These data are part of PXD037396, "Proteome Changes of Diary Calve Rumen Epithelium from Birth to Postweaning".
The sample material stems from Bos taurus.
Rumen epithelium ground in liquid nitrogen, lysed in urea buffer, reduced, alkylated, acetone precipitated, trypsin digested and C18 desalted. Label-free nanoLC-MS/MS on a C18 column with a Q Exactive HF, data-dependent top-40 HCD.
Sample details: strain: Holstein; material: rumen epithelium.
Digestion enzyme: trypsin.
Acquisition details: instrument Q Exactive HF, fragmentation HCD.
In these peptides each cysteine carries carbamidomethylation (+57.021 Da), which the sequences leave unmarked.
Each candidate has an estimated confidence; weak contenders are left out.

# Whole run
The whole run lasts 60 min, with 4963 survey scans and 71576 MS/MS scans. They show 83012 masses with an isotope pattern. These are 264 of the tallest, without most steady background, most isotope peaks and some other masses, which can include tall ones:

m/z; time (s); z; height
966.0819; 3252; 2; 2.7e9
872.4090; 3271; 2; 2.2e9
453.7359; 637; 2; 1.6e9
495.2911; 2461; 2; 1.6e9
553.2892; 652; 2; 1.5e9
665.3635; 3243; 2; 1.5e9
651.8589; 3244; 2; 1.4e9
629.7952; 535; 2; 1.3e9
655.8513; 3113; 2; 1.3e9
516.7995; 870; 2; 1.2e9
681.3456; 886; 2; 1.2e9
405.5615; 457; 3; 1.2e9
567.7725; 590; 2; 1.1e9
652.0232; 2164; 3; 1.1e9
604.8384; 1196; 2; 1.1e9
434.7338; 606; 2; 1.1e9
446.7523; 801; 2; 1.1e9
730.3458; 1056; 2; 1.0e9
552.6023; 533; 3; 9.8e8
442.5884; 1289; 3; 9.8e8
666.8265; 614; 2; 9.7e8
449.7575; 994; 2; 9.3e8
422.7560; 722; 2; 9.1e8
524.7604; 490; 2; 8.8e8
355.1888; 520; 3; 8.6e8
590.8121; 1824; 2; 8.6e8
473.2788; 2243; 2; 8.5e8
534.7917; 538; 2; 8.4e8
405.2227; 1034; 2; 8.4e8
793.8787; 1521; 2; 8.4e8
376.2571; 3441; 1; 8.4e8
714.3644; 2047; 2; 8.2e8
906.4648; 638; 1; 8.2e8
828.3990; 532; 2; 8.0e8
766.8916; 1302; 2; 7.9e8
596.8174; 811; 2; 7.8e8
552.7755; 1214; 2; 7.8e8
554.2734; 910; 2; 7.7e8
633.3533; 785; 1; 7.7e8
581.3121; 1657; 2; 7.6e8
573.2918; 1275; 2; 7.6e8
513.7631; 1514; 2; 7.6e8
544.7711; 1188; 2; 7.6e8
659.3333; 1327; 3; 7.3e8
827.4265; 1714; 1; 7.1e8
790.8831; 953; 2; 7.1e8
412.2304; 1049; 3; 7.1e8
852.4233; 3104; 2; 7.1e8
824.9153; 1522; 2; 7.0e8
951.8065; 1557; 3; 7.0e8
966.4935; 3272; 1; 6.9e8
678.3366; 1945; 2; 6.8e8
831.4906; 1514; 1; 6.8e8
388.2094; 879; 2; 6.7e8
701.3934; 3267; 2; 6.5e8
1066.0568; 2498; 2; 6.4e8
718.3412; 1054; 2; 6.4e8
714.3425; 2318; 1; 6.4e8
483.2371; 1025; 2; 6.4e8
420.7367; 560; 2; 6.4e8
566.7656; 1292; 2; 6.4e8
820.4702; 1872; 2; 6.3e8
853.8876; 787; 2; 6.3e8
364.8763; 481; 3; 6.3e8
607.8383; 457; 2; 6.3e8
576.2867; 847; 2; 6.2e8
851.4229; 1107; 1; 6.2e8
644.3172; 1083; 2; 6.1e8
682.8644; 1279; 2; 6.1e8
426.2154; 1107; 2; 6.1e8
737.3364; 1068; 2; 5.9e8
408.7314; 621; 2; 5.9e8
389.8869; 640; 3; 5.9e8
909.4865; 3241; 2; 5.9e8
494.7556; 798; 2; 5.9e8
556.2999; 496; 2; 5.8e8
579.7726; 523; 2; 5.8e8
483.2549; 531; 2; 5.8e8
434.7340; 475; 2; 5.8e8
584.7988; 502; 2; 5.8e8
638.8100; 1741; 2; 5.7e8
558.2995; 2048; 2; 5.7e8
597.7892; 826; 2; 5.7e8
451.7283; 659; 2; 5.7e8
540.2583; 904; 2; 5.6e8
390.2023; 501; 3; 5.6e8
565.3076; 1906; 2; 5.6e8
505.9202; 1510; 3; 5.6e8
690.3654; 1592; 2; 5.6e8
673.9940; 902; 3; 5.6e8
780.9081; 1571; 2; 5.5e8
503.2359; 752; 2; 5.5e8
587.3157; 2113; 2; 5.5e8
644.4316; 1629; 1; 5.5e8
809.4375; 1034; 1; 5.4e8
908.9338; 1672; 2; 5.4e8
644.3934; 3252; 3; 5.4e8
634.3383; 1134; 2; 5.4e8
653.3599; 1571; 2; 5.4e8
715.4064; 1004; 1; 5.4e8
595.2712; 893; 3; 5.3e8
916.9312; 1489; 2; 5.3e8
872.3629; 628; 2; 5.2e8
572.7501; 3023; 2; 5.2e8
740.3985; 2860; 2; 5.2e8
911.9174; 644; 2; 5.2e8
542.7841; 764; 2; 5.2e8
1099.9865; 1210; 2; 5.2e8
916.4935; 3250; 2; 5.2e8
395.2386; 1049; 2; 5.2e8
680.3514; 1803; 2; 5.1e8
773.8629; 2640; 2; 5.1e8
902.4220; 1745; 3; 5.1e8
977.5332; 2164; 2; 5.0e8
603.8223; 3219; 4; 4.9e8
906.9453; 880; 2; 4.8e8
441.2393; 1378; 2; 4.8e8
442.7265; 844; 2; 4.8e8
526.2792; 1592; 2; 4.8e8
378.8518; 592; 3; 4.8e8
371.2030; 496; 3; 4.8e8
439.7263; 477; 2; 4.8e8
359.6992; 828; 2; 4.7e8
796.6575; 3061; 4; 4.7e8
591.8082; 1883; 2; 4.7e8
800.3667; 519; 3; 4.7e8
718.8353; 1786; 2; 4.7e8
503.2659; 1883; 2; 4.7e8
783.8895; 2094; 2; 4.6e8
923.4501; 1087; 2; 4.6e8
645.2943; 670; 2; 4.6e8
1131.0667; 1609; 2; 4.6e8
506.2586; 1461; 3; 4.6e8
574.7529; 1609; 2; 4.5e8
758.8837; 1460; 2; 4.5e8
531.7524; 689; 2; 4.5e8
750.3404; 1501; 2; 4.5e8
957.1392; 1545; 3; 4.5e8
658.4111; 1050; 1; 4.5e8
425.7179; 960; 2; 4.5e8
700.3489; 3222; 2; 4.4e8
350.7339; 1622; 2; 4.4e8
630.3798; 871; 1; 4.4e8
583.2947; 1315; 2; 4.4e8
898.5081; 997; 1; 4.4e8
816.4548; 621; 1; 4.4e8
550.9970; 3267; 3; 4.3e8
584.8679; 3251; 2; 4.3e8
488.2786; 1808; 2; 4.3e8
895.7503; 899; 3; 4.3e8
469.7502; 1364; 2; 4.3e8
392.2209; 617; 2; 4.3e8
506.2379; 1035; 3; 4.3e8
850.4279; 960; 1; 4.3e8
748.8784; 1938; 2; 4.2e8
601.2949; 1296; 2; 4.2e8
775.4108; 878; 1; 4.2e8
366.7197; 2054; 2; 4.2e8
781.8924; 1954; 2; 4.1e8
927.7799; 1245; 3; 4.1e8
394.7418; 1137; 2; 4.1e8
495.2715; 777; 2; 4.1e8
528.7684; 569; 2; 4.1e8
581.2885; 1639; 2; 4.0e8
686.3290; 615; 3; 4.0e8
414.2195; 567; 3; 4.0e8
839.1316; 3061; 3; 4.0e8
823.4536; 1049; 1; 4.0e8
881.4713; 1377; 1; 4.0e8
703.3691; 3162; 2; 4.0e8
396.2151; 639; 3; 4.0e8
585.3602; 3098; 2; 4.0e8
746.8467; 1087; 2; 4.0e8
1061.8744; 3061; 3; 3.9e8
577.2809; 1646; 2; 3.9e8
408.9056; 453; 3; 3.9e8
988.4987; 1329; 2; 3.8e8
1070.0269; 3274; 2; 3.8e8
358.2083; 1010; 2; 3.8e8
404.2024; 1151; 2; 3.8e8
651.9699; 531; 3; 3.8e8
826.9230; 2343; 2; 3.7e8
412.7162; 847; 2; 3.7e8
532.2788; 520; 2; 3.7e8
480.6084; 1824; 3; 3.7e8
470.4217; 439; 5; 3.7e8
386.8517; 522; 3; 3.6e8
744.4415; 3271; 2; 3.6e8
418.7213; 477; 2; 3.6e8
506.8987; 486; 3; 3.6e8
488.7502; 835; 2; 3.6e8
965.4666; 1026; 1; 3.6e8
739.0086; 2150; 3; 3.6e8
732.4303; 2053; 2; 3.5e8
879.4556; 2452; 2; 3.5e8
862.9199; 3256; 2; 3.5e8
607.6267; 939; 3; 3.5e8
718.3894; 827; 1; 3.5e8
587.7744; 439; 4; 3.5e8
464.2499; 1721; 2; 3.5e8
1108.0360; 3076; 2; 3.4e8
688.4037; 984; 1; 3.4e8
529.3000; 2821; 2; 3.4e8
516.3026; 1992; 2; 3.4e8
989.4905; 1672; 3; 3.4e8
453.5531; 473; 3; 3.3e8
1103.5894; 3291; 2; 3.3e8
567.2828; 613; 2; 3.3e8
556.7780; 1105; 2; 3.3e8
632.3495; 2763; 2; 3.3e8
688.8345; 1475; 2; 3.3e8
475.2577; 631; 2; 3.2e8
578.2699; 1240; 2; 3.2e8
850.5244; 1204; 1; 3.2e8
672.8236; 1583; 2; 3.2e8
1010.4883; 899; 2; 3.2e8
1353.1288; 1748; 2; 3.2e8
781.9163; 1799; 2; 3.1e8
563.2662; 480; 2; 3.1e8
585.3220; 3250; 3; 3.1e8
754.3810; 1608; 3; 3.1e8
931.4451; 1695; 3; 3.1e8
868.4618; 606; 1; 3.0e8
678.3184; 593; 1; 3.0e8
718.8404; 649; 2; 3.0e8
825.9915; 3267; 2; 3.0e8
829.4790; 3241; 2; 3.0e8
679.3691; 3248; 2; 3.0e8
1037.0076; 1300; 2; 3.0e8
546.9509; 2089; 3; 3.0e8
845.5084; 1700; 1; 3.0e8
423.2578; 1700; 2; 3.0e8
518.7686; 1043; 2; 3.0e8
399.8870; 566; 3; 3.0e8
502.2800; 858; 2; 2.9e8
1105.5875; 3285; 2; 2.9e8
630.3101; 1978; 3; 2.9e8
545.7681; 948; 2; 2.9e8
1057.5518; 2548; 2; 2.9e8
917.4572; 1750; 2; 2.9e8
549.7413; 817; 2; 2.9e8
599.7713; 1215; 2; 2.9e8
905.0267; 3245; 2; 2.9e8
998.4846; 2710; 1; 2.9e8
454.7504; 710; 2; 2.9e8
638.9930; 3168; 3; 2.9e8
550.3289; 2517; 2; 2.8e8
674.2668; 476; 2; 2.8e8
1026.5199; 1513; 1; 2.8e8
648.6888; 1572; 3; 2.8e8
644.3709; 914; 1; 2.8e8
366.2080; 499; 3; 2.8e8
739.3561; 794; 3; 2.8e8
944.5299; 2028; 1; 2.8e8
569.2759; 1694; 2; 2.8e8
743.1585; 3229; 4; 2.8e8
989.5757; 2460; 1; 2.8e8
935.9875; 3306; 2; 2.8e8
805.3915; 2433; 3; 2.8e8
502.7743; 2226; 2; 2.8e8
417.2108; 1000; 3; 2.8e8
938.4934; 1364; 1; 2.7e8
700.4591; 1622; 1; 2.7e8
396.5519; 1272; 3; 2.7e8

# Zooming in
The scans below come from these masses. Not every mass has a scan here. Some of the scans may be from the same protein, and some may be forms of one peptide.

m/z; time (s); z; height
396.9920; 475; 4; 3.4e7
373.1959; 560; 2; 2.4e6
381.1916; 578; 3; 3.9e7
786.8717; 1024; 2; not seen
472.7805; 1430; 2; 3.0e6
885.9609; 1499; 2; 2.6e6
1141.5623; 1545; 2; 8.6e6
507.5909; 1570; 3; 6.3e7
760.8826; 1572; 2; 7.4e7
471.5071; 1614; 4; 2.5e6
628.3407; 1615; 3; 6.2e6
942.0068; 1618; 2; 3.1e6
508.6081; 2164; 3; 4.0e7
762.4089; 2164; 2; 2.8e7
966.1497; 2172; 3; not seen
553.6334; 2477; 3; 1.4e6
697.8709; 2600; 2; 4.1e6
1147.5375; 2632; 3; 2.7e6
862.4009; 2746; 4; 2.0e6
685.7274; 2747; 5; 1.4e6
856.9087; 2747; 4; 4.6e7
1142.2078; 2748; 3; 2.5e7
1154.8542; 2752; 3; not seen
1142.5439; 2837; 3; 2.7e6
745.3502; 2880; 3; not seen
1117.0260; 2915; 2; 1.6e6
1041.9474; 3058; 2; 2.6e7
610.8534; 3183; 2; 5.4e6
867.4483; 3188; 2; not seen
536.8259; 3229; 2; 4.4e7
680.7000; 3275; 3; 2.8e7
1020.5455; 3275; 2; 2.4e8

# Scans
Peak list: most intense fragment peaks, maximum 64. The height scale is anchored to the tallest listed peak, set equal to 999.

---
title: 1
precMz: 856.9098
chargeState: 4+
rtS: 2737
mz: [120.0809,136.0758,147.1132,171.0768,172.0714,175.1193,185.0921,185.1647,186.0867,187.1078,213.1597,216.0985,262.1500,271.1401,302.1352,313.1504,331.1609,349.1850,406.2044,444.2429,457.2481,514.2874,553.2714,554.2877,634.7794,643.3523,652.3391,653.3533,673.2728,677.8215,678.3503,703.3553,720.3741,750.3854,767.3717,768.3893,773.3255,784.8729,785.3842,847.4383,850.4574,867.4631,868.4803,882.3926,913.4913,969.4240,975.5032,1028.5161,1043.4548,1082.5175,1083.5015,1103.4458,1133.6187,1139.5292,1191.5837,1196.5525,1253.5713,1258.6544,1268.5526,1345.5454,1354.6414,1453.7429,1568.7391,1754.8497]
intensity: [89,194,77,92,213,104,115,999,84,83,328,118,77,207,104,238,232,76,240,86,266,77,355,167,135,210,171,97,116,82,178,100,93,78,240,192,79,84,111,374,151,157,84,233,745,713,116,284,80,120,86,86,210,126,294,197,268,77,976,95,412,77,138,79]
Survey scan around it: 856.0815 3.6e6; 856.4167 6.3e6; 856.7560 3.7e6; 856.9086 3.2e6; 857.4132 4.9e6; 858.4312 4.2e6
Peak assignments: y1 = 147.1132; y6 = 703.3553; y8 = 913.4913; y8^2+ = 457.2481; y9 = 1028.5161; y10 = 1191.5837; y11 = 1354.6414; y11^2+ = 677.8215; y13 = 1568.7391; y13^2+ = 784.8729; y15 = 1754.8497; b2 = 213.1597; b8 = 847.4383; a2 = 185.1647; internal SVD = 302.1352; immonium F = 120.0809; immonium Y = 136.0758
Likeliest peptide: VITNFNSAHDTDQNLSVDVYYDPLGRPMDK [fairly confident]
Source protein: Protein-glutamine gamma-glutamyltransferase E (TGM3, A6QP57)

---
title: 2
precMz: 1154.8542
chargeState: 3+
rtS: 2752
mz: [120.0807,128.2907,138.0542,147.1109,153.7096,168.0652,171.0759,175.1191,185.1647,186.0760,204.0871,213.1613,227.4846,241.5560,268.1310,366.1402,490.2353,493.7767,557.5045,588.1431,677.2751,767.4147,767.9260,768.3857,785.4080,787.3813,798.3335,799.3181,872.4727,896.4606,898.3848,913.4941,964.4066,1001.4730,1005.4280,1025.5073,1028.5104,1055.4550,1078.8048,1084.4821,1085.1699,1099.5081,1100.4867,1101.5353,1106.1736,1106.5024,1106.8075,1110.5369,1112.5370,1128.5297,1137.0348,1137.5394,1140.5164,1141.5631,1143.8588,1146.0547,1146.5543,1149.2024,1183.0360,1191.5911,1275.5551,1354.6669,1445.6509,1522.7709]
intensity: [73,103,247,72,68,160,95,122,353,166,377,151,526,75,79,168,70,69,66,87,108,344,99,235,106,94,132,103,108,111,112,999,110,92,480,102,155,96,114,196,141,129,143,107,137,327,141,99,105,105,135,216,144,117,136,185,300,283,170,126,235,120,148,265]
Peak assignments: y1 = 147.1109; y4 = 490.2353; y8 = 913.4941; y9 = 1028.5104; y10 = 1191.5911; y11 = 1354.6669; b2 = 213.1613; b10 = 1099.5081; b12^2+ = 677.2751; b14^2+ = 798.3335; b16^2+ = 898.3848; b18^2+ = 1005.4280; b22^2+ = 1275.5551; y8-NH3 = 896.4606; a2 = 185.1647; precursor-NH3^3+ = 1149.2024; immonium F = 120.0807
Likeliest peptide: VITNFNSAHDTDQNLSVDVYYDPLGRPMDK with a calcium ion in place of two protons (+37.947 Da); the site is not settled [tentative]
Source protein: Protein-glutamine gamma-glutamyltransferase E (TGM3, A6QP57), if the peptide is right

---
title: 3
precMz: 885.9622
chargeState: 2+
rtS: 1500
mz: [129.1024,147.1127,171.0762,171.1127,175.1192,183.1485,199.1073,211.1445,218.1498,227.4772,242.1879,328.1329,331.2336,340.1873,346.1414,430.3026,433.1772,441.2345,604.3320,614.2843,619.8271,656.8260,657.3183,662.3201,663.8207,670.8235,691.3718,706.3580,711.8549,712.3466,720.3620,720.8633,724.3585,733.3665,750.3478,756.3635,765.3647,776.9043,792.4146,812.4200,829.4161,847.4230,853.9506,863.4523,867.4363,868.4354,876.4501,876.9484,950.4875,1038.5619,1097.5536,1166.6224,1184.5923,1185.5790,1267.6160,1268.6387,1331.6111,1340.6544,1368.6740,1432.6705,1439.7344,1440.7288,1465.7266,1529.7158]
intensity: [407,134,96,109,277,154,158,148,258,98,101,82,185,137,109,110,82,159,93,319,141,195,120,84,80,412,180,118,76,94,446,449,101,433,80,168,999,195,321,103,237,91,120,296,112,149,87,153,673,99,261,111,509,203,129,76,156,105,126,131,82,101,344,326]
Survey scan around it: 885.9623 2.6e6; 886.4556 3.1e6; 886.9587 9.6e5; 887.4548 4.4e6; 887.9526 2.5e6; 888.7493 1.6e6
Peak assignments: y1 = 175.1192; y6 = 604.3320; y7 = 691.3718; y8 = 792.4146; y9 = 863.4523; y10 = 950.4875; y11 = 1097.5536; y12 = 1184.5923; y13 = 1331.6111; y14 = 1432.6705; y15 = 1529.7158; y15^2+ = 765.3647; y16^2+ = 829.4161; b2 = 242.1879; y13-CH4SO = 1267.6160; y14-CH4SO = 1368.6740; y15-CH4SO = 1465.7266; y15-CH4SO^2+ = 733.3665; y15-H2O^2+ = 756.3635; b6-NH3 = 657.3183; precursor-CH4SO^2+ = 853.9506; precursor-H2O^2+ = 876.9484; internal PTM[Oxidation]-H2O = 328.1329; internal PTM[Oxidation] = 346.1414; internal PTM[Oxidation]S = 433.1772
Likeliest peptide: LKPTM[Oxidation]SFSATSASSLAR [confident]
Source protein: Protein-glutamine gamma-glutamyltransferase E (TGM3, A6QP57)

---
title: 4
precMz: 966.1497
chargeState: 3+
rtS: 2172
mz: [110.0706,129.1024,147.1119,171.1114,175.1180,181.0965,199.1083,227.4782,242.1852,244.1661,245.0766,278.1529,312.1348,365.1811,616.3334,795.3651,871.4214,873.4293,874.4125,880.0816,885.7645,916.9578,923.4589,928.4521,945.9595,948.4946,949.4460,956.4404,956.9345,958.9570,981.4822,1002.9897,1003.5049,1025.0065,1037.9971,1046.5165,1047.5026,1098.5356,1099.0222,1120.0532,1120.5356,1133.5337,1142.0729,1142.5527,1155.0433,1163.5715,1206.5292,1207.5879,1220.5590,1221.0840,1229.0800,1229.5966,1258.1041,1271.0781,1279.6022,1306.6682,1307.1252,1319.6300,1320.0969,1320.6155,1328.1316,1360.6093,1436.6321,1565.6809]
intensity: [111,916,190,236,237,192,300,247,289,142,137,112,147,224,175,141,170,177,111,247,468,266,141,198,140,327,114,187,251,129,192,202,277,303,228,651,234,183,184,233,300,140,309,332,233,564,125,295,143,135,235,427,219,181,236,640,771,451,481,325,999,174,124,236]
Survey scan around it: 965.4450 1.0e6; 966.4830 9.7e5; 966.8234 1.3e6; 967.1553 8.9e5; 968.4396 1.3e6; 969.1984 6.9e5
Peak assignments: y1 = 175.1180; y6 = 616.3334; y16^2+ = 873.4293; y17^2+ = 916.9578; y19^2+ = 1002.9897; y20^2+ = 1046.5165; y21^2+ = 1120.0532; y22^2+ = 1163.5715; y23^2+ = 1229.0800; y24^2+ = 1279.6022; y25^2+ = 1328.1316; y26^3+ = 928.4521; b2 = 242.1852; y10-NH3 = 1142.5527; y18-NH3^2+ = 958.9570; y20-NH3^2+ = 1037.9971; y22-NH3^2+ = 1155.0433; y23-NH3^2+ = 1220.5590; y24-NH3^2+ = 1271.0781; y25-NH3^2+ = 1319.6300; b10-NH3 = 1047.5026
Likeliest peptide: LKPTMSFSATSASSLAR[Deamidated]EEREPSISGR [doubtful]
Source protein: Protein-glutamine gamma-glutamyltransferase E (TGM3, A6QP57), if the peptide is right

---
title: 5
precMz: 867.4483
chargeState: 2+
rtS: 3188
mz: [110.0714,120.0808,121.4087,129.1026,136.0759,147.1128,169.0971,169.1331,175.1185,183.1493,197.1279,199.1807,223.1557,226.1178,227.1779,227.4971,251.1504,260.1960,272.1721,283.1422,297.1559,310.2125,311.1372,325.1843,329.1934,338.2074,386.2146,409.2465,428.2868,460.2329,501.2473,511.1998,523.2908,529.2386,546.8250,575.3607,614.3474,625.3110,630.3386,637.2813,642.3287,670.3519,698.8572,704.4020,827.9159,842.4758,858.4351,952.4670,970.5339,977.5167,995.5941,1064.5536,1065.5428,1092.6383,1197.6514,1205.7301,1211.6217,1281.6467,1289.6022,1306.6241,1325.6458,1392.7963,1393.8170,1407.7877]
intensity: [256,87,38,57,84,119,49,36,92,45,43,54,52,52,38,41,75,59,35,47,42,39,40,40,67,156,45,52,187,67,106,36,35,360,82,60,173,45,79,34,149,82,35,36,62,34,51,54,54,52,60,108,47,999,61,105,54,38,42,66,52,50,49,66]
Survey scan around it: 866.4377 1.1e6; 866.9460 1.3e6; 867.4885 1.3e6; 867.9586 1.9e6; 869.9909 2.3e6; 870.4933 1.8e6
Peak assignments: y1 = 147.1128; y2 = 260.1960; y4 = 428.2868; y5 = 575.3607; y8 = 977.5167; y9 = 1064.5536; y10 = 1211.6217; y11 = 1325.6458; y12^2+ = 698.8572; b3 = 338.2074; b4 = 409.2465; b5 = 523.2908; b6 = 670.3519; b11 = 1306.6241; y1-H2O = 129.1026; b11-NH3 = 1289.6022; a2 = 197.1279; a3 = 310.2125; precursor-H2O^2+ = 858.4351; immonium F = 120.0808
Likeliest peptide: [Gln->pyro-Glu]-QLLANFSCNKFPAIK [fairly confident]
Source protein: Protein-glutamine gamma-glutamyltransferase E (TGM3, A6QP57)

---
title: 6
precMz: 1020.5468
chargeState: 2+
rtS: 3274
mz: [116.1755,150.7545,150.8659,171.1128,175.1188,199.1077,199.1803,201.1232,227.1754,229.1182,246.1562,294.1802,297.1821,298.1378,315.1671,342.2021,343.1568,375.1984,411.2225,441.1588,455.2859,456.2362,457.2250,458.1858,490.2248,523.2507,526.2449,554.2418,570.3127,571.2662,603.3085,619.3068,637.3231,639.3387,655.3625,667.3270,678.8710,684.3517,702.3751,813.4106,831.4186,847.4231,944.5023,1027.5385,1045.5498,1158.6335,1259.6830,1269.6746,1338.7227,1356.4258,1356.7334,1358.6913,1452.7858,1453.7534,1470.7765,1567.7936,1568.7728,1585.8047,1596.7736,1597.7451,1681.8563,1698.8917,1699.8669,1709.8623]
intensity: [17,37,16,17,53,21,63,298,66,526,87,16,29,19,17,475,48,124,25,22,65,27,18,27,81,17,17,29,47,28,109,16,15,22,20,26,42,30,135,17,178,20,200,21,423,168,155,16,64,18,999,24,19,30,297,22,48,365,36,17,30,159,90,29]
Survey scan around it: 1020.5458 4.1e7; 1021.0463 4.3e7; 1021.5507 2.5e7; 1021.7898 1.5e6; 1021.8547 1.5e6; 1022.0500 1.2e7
Peak assignments: y1 = 175.1188; y2 = 246.1562; y3 = 375.1984; y4 = 490.2248; y5 = 603.3085; y6 = 702.3751; y7 = 831.4186; y8 = 944.5023; y9 = 1045.5498; y10 = 1158.6335; y11 = 1259.6830; y12 = 1356.7334; y12^2+ = 678.8710; y13 = 1470.7765; y14 = 1585.8047; y15 = 1698.8917; b2 = 229.1182; b3 = 342.2021; b4 = 455.2859; b5 = 570.3127; b6 = 684.3517; b12 = 1338.7227; y7-H2O = 813.4106; y9-H2O = 1027.5385; y13-NH3 = 1453.7534; y14-H2O = 1567.7936; y14-NH3 = 1568.7728; y15-NH3 = 1681.8563; b6-NH3 = 667.3270; a2 = 201.1232; internal PT-CO = 171.1128; internal PT = 199.1077; internal II-CO = 199.1803; internal II = 227.1754; internal EVLD = 457.2250; internal PTLTLE = 655.3625
Likeliest peptide: DIILDNPTLTLEVLDEAR [confident]
Source protein: Protein-glutamine gamma-glutamyltransferase E (TGM3, A6QP57)

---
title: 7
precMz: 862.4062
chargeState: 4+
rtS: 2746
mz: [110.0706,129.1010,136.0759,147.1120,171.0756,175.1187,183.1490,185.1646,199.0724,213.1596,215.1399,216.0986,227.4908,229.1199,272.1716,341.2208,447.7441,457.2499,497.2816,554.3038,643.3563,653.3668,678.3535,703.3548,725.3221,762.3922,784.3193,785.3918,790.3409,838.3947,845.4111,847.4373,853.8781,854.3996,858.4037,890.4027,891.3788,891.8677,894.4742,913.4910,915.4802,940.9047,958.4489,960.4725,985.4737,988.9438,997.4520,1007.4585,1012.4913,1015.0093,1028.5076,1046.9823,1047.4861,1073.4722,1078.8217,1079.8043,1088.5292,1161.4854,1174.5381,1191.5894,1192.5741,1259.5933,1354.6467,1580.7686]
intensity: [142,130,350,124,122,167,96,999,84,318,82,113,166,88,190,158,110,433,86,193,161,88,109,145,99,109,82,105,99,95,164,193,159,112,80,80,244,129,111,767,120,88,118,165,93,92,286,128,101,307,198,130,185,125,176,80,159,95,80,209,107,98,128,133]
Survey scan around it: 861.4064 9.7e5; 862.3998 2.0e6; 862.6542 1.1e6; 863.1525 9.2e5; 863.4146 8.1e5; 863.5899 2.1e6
Peak assignments: y1 = 147.1120; y6 = 703.3548; y8 = 913.4910; y8^2+ = 457.2499; y9 = 1028.5076; y10 = 1191.5894; y11 = 1354.6467; y20^2+ = 1174.5381; y28^3+ = 1078.8217; b2 = 213.1596; b8 = 847.4373; b14^2+ = 790.3409; b16^2+ = 890.4027; b18^2+ = 997.4520; b19^2+ = 1046.9823; y1-H2O = 129.1010; b18-NH3^2+ = 988.9438; a2 = 185.1646; internal IT = 215.1399; internal TN = 216.0986; immonium H = 110.0706; immonium Y = 136.0759; b19^2+ isotope = 1047.4861
Likeliest peptide: VITNFNSAHDTDQNLSVDVYYDPLGRPMDK + a sodium ion in place of a proton (+21.982 Da) (site open) [tentative]
Source protein: Protein-glutamine gamma-glutamyltransferase E (TGM3, A6QP57), if the peptide is right

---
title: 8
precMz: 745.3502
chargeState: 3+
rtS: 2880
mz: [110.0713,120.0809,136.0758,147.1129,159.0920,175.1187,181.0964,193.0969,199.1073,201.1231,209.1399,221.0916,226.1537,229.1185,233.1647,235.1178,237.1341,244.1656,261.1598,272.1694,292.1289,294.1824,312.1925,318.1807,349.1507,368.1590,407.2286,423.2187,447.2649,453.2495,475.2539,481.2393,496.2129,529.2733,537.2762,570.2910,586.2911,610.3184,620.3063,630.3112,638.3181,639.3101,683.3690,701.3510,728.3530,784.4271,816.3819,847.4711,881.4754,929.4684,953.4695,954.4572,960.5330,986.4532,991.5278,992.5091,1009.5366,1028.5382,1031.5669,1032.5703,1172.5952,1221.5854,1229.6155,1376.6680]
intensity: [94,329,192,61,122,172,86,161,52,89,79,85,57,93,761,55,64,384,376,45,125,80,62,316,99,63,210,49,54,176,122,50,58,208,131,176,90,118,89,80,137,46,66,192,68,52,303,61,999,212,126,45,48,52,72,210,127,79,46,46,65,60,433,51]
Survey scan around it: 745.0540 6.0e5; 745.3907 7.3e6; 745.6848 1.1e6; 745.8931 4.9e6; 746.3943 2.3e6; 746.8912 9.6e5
Peak assignments: y1 = 175.1187; y4 = 529.2733; y5 = 630.3112; y6 = 701.3510; y7 = 816.3819; y8 = 929.4684; y9 = 1028.5382; y10-NH3^2+ = 570.2910; immonium Y = 136.0758; immonium W = 159.0920
Likeliest peptide: SDLGPSYN[Deamidated]GWQVLDATPQER [leaning]
Source protein: Protein-glutamine gamma-glutamyltransferase E (TGM3, A6QP57), if the peptide is right

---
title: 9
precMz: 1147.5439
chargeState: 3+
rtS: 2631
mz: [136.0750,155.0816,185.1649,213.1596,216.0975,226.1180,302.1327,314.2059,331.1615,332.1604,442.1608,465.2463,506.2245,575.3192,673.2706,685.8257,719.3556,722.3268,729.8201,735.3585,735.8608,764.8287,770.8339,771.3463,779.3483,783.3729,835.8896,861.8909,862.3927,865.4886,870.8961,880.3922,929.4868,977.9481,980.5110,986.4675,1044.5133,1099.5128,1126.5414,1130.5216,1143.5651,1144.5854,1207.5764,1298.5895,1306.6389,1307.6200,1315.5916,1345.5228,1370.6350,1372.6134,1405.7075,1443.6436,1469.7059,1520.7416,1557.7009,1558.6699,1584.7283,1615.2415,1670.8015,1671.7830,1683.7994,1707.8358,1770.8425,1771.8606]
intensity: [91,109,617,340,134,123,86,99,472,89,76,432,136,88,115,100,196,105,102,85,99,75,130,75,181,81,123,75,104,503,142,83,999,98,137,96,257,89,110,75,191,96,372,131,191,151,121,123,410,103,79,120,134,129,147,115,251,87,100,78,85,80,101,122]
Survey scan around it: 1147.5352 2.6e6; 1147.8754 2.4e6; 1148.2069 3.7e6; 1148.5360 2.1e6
Relative to scan 1, this peptide measures about 16.00 Da heavier. Shared peaks include scan 1's b2. Shifted by that mass, divided by the ion's charge: that scan's y6 to 719.3556, y8 to 929.4868, y8^2+ to 465.2463, y9 to 1044.5133, y10 to 1207.5764.
Peak assignments: y4 = 506.2245; y6 = 719.3556; y8 = 929.4868; y8^2+ = 465.2463; y9 = 1044.5133; y10 = 1207.5764; y11 = 1370.6350; y11^2+ = 685.8257; y12 = 1469.7059; y12^2+ = 735.3585; y13 = 1584.7283; y14 = 1683.7994; y15 = 1770.8425; b2 = 213.1596; b3 = 314.2059; b5 = 575.3192; b10 = 1099.5128; b12 = 1315.5916; b13 = 1443.6436; b13^2+ = 722.3268; b14 = 1557.7009; b14^2+ = 779.3483; b15^2+ = 835.8896; b18^2+ = 986.4675; y8-CH4SO = 865.4886; y9-CH4SO = 980.5110; y11-CH4SO = 1306.6389; y12-CH4SO = 1405.7075; y13-CH4SO = 1520.7416; b14-NH3^2+ = 770.8339; b16-NH3^2+ = 870.8961; b18-NH3^2+ = 977.9481; a2 = 185.1649; internal TN = 216.0975; internal SVD = 302.1327; internal YYD = 442.1608; immonium Y = 136.0750; y12^2+ isotope = 735.8608; y15 isotope = 1771.8606
Likeliest peptide: VITNFNSAHDTDQNLSVDVYYDPLGRPM[Oxidation]DK [confident]
Source protein: Protein-glutamine gamma-glutamyltransferase E (TGM3, A6QP57)

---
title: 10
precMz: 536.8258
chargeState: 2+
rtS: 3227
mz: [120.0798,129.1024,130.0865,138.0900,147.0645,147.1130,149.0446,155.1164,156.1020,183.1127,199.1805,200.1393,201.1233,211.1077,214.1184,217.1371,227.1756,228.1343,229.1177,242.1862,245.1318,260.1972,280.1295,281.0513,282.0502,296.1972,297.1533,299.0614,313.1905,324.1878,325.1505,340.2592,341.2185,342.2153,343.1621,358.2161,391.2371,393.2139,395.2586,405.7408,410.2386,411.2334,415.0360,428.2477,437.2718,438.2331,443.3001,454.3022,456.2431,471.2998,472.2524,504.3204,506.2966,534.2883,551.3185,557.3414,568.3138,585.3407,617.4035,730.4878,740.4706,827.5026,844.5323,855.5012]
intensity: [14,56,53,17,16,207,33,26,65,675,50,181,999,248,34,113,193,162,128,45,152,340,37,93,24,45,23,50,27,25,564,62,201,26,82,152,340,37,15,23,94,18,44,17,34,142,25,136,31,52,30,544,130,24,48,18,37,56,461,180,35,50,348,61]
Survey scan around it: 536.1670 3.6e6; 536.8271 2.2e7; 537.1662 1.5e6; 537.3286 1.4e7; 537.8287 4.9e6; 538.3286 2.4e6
Peak assignments: y1 = 147.1130; y2 = 260.1972; y3 = 391.2371; y4 = 504.3204; y5 = 617.4035; y6 = 730.4878; y7 = 844.5323; b2 = 229.1177; b3 = 343.1621; b4 = 456.2431; y1-H2O = 129.1024; y1-NH3 = 130.0865; y2-H2O = 242.1862; y7-NH3 = 827.5026; b2-H2O = 211.1077; b3-H2O = 325.1505; b4-H2O = 438.2331; b5-H2O = 551.3185; a2 = 201.1233; a4 = 428.2477; internal LI-CO = 199.1805; internal NL-CO = 200.1393; internal VN = 214.1184; internal LM-CO = 217.1371; internal LI = 227.1756; internal NL = 228.1343; internal LM = 245.1318; internal LIL = 340.2592; internal NLI = 341.2185; internal ILM = 358.2161; internal NLIL = 454.3022; internal LILM = 471.2998
Likeliest peptide: EVNLILMLK [confident]
Source protein: Protein-glutamine gamma-glutamyltransferase E (TGM3, A6QP57)

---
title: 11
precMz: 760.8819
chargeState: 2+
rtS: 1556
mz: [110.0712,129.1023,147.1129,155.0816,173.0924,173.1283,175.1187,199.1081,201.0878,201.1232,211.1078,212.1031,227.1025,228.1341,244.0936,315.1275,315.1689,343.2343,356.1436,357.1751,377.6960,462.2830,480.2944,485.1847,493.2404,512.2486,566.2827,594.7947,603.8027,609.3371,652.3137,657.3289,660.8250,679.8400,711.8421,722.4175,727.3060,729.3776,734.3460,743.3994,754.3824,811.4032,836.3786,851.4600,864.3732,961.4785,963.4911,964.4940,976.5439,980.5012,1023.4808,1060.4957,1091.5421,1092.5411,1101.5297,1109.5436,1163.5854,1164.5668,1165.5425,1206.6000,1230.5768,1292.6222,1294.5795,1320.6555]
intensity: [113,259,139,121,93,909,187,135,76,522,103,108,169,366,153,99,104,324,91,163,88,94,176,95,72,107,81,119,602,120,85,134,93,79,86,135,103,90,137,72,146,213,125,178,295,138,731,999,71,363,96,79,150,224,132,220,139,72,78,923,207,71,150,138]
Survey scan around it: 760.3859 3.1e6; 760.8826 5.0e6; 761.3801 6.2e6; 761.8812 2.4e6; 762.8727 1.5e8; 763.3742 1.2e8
Peak assignments: y1 = 147.1129; y3 = 343.2343; y4 = 480.2944; y5 = 609.3371; y6 = 722.4175; y7 = 851.4600; y8 = 980.5012; y9 = 1109.5436; y10 = 1206.6000; y10^2+ = 603.8027; y11 = 1320.6555; y11^2+ = 660.8250; b2 = 201.1232; b3 = 315.1689; y1-H2O = 129.1023; y4-H2O = 462.2830; y8-NH3 = 963.4911; y9-H2O = 1091.5421; y10-H2O^2+ = 594.7947; y11-NH3^2+ = 652.3137; a2 = 173.1283; internal PE-CO = 199.1081; internal NP = 212.1031; internal PE = 227.1025; internal LN = 228.1341; internal PEE = 356.1436; internal PEEE = 485.1847; immonium H = 110.0712
Likeliest peptide: SLNPEEEIEHPVK [confident]
Source protein: Protein-glutamine gamma-glutamyltransferase E (TGM3, A6QP57)

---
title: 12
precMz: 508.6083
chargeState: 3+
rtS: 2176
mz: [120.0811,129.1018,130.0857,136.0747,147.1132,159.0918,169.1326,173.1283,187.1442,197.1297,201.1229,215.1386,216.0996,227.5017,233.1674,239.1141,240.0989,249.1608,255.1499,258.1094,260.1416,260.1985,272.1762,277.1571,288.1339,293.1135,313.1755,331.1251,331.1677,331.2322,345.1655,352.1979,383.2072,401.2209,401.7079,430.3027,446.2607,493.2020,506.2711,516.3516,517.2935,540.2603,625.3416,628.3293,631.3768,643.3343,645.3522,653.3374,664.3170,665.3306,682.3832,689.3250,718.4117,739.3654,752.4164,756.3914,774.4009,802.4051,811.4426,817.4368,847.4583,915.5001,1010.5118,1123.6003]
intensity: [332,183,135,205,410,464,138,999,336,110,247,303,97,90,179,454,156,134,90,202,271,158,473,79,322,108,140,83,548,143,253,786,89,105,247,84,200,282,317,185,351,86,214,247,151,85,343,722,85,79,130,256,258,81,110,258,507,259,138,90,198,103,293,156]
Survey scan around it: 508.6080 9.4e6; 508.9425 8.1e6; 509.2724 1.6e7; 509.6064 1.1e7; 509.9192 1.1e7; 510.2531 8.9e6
Peak assignments: y1 = 147.1132; y5 = 516.3516; y6 = 631.3768; y7 = 718.4117; y8 = 847.4583; y9 = 1010.5118; y10 = 1123.6003; b2 = 215.1386; b3 = 401.2209; y1-H2O = 129.1018; y1-NH3 = 130.0857; b2-H2O = 197.1297; b3-H2O = 383.2072; a2 = 187.1442; internal SN[Deamidated]GA = 331.1251; immonium Y = 136.0747; immonium W = 159.0918
Likeliest peptide: ITWIYESN[Deamidated]GALKK [confident]
Source protein: Protein-glutamine gamma-glutamyltransferase E (TGM3, A6QP57)

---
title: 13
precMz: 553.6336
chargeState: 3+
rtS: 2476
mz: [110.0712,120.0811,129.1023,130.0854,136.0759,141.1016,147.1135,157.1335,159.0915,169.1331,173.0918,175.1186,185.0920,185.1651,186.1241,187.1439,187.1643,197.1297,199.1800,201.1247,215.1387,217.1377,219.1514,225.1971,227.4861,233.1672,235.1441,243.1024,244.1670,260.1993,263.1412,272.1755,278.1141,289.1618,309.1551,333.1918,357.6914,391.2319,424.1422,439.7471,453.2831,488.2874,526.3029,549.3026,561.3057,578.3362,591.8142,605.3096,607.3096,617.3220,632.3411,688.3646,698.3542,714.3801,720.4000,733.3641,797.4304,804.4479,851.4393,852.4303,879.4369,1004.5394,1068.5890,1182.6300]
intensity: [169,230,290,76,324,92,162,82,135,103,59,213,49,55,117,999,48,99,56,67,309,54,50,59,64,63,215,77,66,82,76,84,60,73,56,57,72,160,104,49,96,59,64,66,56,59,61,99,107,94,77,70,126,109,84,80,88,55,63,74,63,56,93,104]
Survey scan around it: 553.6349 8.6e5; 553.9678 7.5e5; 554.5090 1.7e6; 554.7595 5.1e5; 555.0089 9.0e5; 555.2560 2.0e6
Peak assignments: y1 = 147.1135; y2 = 333.1918; y4 = 561.3057; y5 = 698.3542; y6 = 797.4304; y9 = 1068.5890; y10 = 1182.6300; y10^2+ = 591.8142; b2 = 215.1387; y1-H2O = 129.1023; y1-NH3 = 130.0854; y12-NH3^2+ = 714.3801; b2-H2O = 197.1297; b11-H2O^2+ = 605.3096; a2 = 187.1439; internal VY-CO = 235.1441; internal VY = 263.1412; internal YN = 278.1141; immonium H = 110.0712; immonium Y = 136.0759; immonium W = 159.0915
Likeliest peptide: TIVYNGTLVHEVWK [confident]
Source protein: Protein-glutamine gamma-glutamyltransferase E (TGM3, A6QP57)

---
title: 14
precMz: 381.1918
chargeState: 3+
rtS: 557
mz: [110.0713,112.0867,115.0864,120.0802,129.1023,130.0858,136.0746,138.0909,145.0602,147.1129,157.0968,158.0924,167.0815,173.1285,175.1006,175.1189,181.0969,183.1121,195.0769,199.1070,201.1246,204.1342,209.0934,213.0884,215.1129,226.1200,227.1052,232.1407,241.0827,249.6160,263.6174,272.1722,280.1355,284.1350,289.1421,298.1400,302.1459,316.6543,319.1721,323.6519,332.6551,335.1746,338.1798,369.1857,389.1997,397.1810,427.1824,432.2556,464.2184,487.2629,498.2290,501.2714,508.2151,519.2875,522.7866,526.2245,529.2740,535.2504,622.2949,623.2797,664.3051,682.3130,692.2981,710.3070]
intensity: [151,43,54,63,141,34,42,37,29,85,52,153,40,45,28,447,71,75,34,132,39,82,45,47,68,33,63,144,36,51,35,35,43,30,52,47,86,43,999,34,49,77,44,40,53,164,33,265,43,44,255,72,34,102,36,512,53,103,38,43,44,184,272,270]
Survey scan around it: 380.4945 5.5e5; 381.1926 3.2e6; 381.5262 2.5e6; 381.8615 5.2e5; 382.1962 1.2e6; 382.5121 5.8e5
Peak assignments: y1 = 175.1189; y2 = 232.1407; y3 = 319.1721; y4 = 432.2556; y5 = 519.2875; y9^3+ = 338.1798; b4 = 526.2245; b4^2+ = 263.6174; b5 = 623.2797; b6 = 710.3070; y1-NH3 = 158.0924; y2-NH3 = 215.1129; y3-NH3 = 302.1459; b2-H2O = 241.0827; b3-H2O = 397.1810; b4-H2O = 508.2151; b6-H2O = 692.2981; a4 = 498.2290; a6 = 682.3130; internal SG = 145.0602; internal SI-CO = 173.1285; internal E[Dehydrated]P-CO = 181.0969; internal SI-H2O = 183.1121; internal SI = 201.1246; internal E[Dehydrated]P = 209.0934; immonium R-NH3 = 112.0867
Likeliest peptide: EERE[Dehydrated]PSISGR [tentative] or E[Dehydrated]EREPSISGR [doubtful] or EE[Dehydrated]REPSISGR [doubtful]
These differ only in where the modification sits.
Source protein: Protein-glutamine gamma-glutamyltransferase E (TGM3, A6QP57)

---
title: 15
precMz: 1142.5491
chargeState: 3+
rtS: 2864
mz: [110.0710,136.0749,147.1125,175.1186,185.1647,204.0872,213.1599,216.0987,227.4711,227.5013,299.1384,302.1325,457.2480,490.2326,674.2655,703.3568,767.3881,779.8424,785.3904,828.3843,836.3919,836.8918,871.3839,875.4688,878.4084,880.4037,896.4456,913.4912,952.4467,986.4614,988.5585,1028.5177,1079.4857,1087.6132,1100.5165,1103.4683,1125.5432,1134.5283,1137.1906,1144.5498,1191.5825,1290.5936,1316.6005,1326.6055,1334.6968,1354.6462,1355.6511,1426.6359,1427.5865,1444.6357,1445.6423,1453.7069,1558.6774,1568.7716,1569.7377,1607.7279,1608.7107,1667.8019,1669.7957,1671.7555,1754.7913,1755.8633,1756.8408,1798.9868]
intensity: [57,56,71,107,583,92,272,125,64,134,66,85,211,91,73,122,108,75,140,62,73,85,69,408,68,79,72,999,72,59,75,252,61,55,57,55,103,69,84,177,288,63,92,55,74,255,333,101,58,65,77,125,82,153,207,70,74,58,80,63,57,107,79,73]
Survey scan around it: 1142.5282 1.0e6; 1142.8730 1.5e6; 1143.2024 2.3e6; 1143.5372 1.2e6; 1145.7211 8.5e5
Peak assignments: y1 = 147.1125; y4 = 490.2326; y6 = 703.3568; y8 = 913.4912; y8^2+ = 457.2480; y9 = 1028.5177; y10 = 1191.5825; y11 = 1354.6462; y12 = 1453.7069; y14 = 1667.8019; b2 = 213.1599; b13 = 1444.6357; b14 = 1558.6774; b14^2+ = 779.8424; b15 = 1671.7555; b15^2+ = 836.3919; b13-H2O = 1426.6359; b16-NH3^2+ = 871.3839; a2 = 185.1647; internal SVD = 302.1325; immonium H = 110.0710; immonium Y = 136.0749; b15^2+ isotope = 836.8918; y11 isotope = 1355.6511; b13 isotope = 1445.6423
Likeliest peptide: VITN[Deamidated]FNSAHDTDQNLSVDVYYDPLGRPMDK [tentative] or VITNFN[Deamidated]SAHDTDQNLSVDVYYDPLGRPMDK [tentative]
These differ only in where the modification sits.
Source protein: Protein-glutamine gamma-glutamyltransferase E (TGM3, A6QP57), if the peptide is right

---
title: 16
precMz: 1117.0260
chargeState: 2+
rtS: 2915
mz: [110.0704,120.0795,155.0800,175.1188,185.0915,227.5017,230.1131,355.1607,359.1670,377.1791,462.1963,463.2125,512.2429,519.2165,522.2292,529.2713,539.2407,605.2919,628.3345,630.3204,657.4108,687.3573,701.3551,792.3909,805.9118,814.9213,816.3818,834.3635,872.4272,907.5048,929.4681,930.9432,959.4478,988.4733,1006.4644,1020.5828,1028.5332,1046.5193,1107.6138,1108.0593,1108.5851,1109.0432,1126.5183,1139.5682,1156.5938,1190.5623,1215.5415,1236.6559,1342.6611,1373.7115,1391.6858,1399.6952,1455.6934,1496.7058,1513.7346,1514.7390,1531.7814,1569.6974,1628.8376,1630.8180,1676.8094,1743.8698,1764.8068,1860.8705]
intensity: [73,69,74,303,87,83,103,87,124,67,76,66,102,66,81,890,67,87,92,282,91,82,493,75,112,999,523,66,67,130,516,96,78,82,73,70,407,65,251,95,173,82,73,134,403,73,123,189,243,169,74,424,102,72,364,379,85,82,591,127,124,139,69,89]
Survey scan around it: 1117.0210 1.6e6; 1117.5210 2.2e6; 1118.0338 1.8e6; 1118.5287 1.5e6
Peak assignments: y1 = 175.1188; y4 = 529.2713; y5 = 630.3204; y6 = 701.3551; y7 = 816.3818; y8 = 929.4681; y9 = 1028.5332; y10 = 1156.5938; y11 = 1342.6611; y12 = 1399.6952; y13 = 1513.7346; y14 = 1676.8094; y16 = 1860.8705; y16^2+ = 930.9432; y17^2+ = 959.4478; b8 = 834.3635; y4-NH3 = 512.2429; y10-NH3 = 1139.5682; y13-NH3 = 1496.7058; b4-H2O = 355.1607; b6-H2O = 539.2407; internal GP = 155.0800; internal PS = 185.0915; internal PSYN = 462.1963; internal PSYNG = 519.2165; y13 isotope = 1514.7390
Likeliest peptide: SDLGPSYNGWQVLDATPQER [confident]
Source protein: Protein-glutamine gamma-glutamyltransferase E (TGM3, A6QP57)

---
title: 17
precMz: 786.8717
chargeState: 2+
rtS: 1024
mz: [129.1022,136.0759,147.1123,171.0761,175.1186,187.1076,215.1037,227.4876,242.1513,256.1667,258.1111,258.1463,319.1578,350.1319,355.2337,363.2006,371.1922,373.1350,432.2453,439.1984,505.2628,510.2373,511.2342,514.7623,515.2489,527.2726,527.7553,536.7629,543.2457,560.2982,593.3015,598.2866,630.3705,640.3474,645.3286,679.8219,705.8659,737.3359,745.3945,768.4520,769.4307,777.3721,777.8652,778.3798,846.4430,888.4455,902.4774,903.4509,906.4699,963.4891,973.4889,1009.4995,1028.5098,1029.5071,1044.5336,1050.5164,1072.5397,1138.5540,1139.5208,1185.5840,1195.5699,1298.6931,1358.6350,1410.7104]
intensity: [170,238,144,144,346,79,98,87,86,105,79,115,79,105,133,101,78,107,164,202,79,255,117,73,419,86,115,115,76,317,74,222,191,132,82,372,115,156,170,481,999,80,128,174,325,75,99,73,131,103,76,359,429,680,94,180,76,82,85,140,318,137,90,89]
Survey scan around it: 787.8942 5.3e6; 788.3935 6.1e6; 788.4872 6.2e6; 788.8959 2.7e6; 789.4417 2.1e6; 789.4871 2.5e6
Peak assignments: y1 = 175.1186; y5 = 630.3705; y6 = 745.3945; y7 = 846.4430; y8 = 1009.4995; y8^2+ = 505.2628; y9 = 1138.5540; y10 = 1195.5699; y10^2+ = 598.2866; y11 = 1358.6350; y11^2+ = 679.8219; y12^2+ = 737.3359; b2 = 215.1037; a2 = 187.1076; precursor-H2O^2+ = 777.8652; immonium Y = 136.0759
Likeliest peptide: VDYGEYTDKNNVR [confident]
Source protein: Single-stranded DNA-binding protein, mitochondrial (SSBP1, Q32PB0)

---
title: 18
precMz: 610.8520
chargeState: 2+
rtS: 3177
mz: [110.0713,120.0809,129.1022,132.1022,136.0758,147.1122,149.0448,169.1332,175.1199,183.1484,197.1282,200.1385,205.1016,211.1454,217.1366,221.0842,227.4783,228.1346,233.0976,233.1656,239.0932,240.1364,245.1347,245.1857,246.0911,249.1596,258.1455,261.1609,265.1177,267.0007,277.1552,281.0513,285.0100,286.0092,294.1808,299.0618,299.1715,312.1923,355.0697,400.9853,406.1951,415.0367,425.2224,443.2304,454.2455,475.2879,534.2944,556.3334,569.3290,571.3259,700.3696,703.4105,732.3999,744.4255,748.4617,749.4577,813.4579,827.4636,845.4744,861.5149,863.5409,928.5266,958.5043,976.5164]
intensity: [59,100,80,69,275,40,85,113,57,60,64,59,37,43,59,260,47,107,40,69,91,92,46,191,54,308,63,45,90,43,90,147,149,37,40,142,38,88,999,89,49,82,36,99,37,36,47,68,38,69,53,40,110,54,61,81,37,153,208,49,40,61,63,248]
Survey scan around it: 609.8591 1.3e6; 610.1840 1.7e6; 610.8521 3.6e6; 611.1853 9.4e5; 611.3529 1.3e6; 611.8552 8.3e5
Peak assignments: y1 = 132.1022; y2 = 245.1857; b2 = 277.1552; b3 = 406.1951; b4 = 534.2944; b6 = 744.4255; b7 = 845.4744; b8 = 976.5164; b7-H2O = 827.4636; b8-H2O = 958.5043; a2 = 249.1596; internal PIT-H2O = 294.1808; internal PIT = 312.1923; internal PITM = 443.2304; immonium Y = 136.0758
Likeliest peptide: YLEKPITMLL [confident]
Source protein: Dihydrolipoyllysine-residue acetyltransferase component of pyruvate dehydrogenase complex (DLAT, P11180)

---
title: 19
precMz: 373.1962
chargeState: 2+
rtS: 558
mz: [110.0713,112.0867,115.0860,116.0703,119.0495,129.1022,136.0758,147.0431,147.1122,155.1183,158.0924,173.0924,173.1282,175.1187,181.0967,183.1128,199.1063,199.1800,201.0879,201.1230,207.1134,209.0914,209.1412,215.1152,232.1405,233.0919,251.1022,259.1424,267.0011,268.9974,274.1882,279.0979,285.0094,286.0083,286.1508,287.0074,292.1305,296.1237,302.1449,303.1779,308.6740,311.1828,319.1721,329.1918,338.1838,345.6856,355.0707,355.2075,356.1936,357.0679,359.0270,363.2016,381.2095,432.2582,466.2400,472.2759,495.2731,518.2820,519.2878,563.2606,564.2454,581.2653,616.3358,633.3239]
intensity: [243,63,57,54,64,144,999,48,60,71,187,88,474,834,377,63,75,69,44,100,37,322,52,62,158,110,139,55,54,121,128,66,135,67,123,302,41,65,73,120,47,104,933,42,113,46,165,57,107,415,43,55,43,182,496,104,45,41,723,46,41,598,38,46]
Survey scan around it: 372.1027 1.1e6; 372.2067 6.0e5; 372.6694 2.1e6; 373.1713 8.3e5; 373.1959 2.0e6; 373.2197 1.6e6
Peak assignments: y1 = 175.1187; y2 = 232.1405; y3 = 319.1721; y4 = 432.2582; y5 = 519.2878; y6 = 616.3358; y6^2+ = 308.6740; y1-NH3 = 158.0924; y2-NH3 = 215.1152; y3-NH3 = 302.1449; b2-H2O = 209.0914; b3-H2O = 296.1237; a2 = 199.1063; immonium R-NH3 = 112.0867
Likeliest peptide: EPSISGR [confident]
Source protein: Protein-glutamine gamma-glutamyltransferase E (TGM3, A6QP57)

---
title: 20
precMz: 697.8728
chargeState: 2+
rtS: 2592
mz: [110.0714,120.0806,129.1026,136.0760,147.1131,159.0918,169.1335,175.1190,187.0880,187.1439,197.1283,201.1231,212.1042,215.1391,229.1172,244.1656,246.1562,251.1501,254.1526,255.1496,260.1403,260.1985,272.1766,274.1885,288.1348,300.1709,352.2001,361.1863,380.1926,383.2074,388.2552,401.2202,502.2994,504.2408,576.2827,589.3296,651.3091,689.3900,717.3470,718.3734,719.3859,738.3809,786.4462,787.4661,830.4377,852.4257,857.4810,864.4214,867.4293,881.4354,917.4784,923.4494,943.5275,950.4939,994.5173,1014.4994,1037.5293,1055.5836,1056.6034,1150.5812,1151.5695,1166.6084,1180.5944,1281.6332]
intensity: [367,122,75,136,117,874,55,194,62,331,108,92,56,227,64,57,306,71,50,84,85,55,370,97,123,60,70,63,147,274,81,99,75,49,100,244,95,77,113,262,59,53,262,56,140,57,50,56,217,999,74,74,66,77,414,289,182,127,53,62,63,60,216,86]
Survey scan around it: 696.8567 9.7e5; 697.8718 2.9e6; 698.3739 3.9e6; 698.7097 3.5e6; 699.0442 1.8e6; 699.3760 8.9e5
Compared with scan 12, the neutral mass is about 129.07 Da lighter. Shared peaks include scan 12's b2, b3 and y1. Moved by the same mass: scan 12's y6 to 502.2994 (y5 here), y7 to 589.3296 (y6 here), y8 to 718.3734 (y7 here), y9 to 881.4354 (y8 here), y10 to 994.5173 (y9 here).
Peak assignments: y1 = 147.1131; y2 = 260.1985; y4 = 388.2552; y5 = 502.2994; y6 = 589.3296; y7 = 718.3734; y8 = 881.4354; y9 = 994.5173; y10 = 1180.5944; y11 = 1281.6332; b2 = 215.1391; b3 = 401.2202; y1-H2O = 129.1026; y8-NH3 = 864.4214; b2-H2O = 197.1283; b3-H2O = 383.2074; a2 = 187.1439; internal TW-CO = 260.1403; internal WI-CO = 272.1766; internal TW = 288.1348; internal WI = 300.1709; immonium Y = 136.0760; immonium W = 159.0918
Likeliest peptide: ITWIYESNGALK [confident]
Source protein: Protein-glutamine gamma-glutamyltransferase E (TGM3, A6QP57)
Probably co-isolated: IHTATVDNANLLLQIDNAR (3+, m/z 698.04): y1 = 175.1190; y2 = 246.1562; b2 = 251.1501; b3 = 352.2001; b7 = 738.3809; b8 = 852.4257; b11 = 1150.5812

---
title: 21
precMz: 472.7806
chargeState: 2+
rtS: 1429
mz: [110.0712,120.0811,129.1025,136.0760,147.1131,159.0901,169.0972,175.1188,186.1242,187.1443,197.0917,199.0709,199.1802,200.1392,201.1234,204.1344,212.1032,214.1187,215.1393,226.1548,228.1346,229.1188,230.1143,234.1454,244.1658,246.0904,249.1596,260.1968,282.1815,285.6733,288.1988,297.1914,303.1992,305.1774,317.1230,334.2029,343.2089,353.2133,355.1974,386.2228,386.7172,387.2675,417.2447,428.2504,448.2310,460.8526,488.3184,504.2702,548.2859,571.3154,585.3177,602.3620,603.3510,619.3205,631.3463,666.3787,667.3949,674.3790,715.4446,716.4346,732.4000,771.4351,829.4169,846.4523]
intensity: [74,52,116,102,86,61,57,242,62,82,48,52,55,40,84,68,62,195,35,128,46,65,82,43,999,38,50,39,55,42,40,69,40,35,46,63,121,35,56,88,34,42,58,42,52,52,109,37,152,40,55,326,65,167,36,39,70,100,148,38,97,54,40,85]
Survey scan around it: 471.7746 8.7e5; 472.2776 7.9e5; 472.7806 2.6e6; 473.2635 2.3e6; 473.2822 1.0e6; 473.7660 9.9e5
Peak assignments: y1 = 175.1188; y2 = 288.1988; y3 = 387.2675; y4 = 488.3184; y5 = 602.3620; y6 = 715.4446; b3 = 230.1143; y8-H2O^2+ = 428.2504; b3-H2O = 212.1032
Likeliest peptide: AGTLNTVLR [confident]
Source protein: Protein-glutamine gamma-glutamyltransferase E (TGM3, A6QP57)

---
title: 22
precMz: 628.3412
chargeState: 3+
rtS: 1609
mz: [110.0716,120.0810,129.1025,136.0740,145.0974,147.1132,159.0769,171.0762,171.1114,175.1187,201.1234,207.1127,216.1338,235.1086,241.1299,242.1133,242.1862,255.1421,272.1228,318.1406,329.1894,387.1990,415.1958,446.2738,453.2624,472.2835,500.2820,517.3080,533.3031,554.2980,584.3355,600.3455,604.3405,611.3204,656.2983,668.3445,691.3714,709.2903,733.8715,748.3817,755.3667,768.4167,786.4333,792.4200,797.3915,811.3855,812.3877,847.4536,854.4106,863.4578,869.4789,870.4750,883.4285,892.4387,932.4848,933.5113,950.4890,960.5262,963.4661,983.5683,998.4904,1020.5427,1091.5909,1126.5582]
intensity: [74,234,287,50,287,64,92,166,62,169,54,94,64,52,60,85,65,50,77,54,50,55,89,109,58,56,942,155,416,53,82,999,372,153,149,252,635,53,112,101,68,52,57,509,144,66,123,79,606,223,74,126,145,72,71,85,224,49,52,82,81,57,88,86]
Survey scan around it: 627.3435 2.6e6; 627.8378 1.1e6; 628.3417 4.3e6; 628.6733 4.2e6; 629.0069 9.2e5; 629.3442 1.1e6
Compared with scan 3, the neutral mass is about 112.09 Da heavier. Recurring here: that scan's y1, y6, y7, y8, y9 and y10.
Peak assignments: y1 = 175.1187; y4 = 446.2738; y5 = 533.3031; y6 = 604.3405; y7 = 691.3714; y8 = 792.4200; y9 = 863.4578; y10 = 950.4890; b2 = 242.1862; b10 = 1091.5909; y10-H2O = 932.4848; immonium F = 120.0810
Likeliest peptide: KLKPTMSFSATSASSLAR [confident]
Source protein: Protein-glutamine gamma-glutamyltransferase E (TGM3, A6QP57)

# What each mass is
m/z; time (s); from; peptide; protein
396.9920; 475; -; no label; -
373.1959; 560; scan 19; EPSISGR; TGM3
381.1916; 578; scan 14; EERE[Dehydrated]PSISGR (site uncertain); TGM3
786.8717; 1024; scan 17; VDYGEYTDKNNVR; SSBP1
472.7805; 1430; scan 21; AGTLNTVLR; TGM3
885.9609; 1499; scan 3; LKPTM[Oxidation]SFSATSASSLAR; TGM3
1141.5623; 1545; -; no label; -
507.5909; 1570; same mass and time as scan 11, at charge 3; SLNPEEEIEHPVK; TGM3
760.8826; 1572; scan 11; SLNPEEEIEHPVK; TGM3
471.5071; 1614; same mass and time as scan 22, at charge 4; KLKPTMSFSATSASSLAR; TGM3
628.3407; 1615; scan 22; KLKPTMSFSATSASSLAR; TGM3
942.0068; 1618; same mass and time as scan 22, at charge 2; KLKPTMSFSATSASSLAR; TGM3
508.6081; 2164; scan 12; ITWIYESN[Deamidated]GALKK; TGM3
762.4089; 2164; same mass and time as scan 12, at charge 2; ITWIYESN[Deamidated]GALKK; TGM3
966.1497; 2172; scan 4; LKPTMSFSATSASSLAR[Deamidated]EEREPSISGR (only a guess); TGM3, if the peptide is right
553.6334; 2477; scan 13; TIVYNGTLVHEVWK; TGM3
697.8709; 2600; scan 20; ITWIYESNGALK; TGM3
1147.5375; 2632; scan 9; VITNFNSAHDTDQNLSVDVYYDPLGRPM[Oxidation]DK; TGM3
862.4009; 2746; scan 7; VITNFNSAHDTDQNLSVDVYYDPLGRPMDK and a sodium ion in place of a proton (+21.982 Da), position not fixed by the fragments (only a guess); TGM3, if the peptide is right
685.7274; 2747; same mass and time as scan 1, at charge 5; VITNFNSAHDTDQNLSVDVYYDPLGRPMDK; TGM3
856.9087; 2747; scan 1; VITNFNSAHDTDQNLSVDVYYDPLGRPMDK; TGM3
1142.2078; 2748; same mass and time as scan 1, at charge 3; VITNFNSAHDTDQNLSVDVYYDPLGRPMDK; TGM3
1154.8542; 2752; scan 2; VITNFNSAHDTDQNLSVDVYYDPLGRPMDK + a calcium ion in place of two protons (+37.947 Da) (site open) (only a guess); TGM3, if the peptide is right
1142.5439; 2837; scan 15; VITN[Deamidated]FNSAHDTDQNLSVDVYYDPLGRPMDK (only a guess); TGM3, if the peptide is right
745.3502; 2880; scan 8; SDLGPSYN[Deamidated]GWQVLDATPQER (uncertain); TGM3, if the peptide is right
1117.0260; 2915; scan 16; SDLGPSYNGWQVLDATPQER; TGM3
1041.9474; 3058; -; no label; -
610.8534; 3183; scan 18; YLEKPITMLL; DLAT
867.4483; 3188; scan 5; [Gln->pyro-Glu]-QLLANFSCNKFPAIK; TGM3
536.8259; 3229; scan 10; EVNLILMLK; TGM3
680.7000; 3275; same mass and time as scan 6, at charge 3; DIILDNPTLTLEVLDEAR; TGM3
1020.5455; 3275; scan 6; DIILDNPTLTLEVLDEAR; TGM3

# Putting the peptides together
- Scans 1, 3, 5, 6, 9, 10, 11, 12, 13, 14, 16, 19, 20, 21 and 22: 14 peptides of Protein-glutamine gamma-glutamyltransferase E (TGM3, A6QP57). These scans cover residues 276-284, 292-321, 340-359, 397-409, 457-484, 496-504, 521-534, 540-552, 587-604 and 668-682 of its 691 residues. Scans 2, 4, 7, 8 and 15 may belong here too.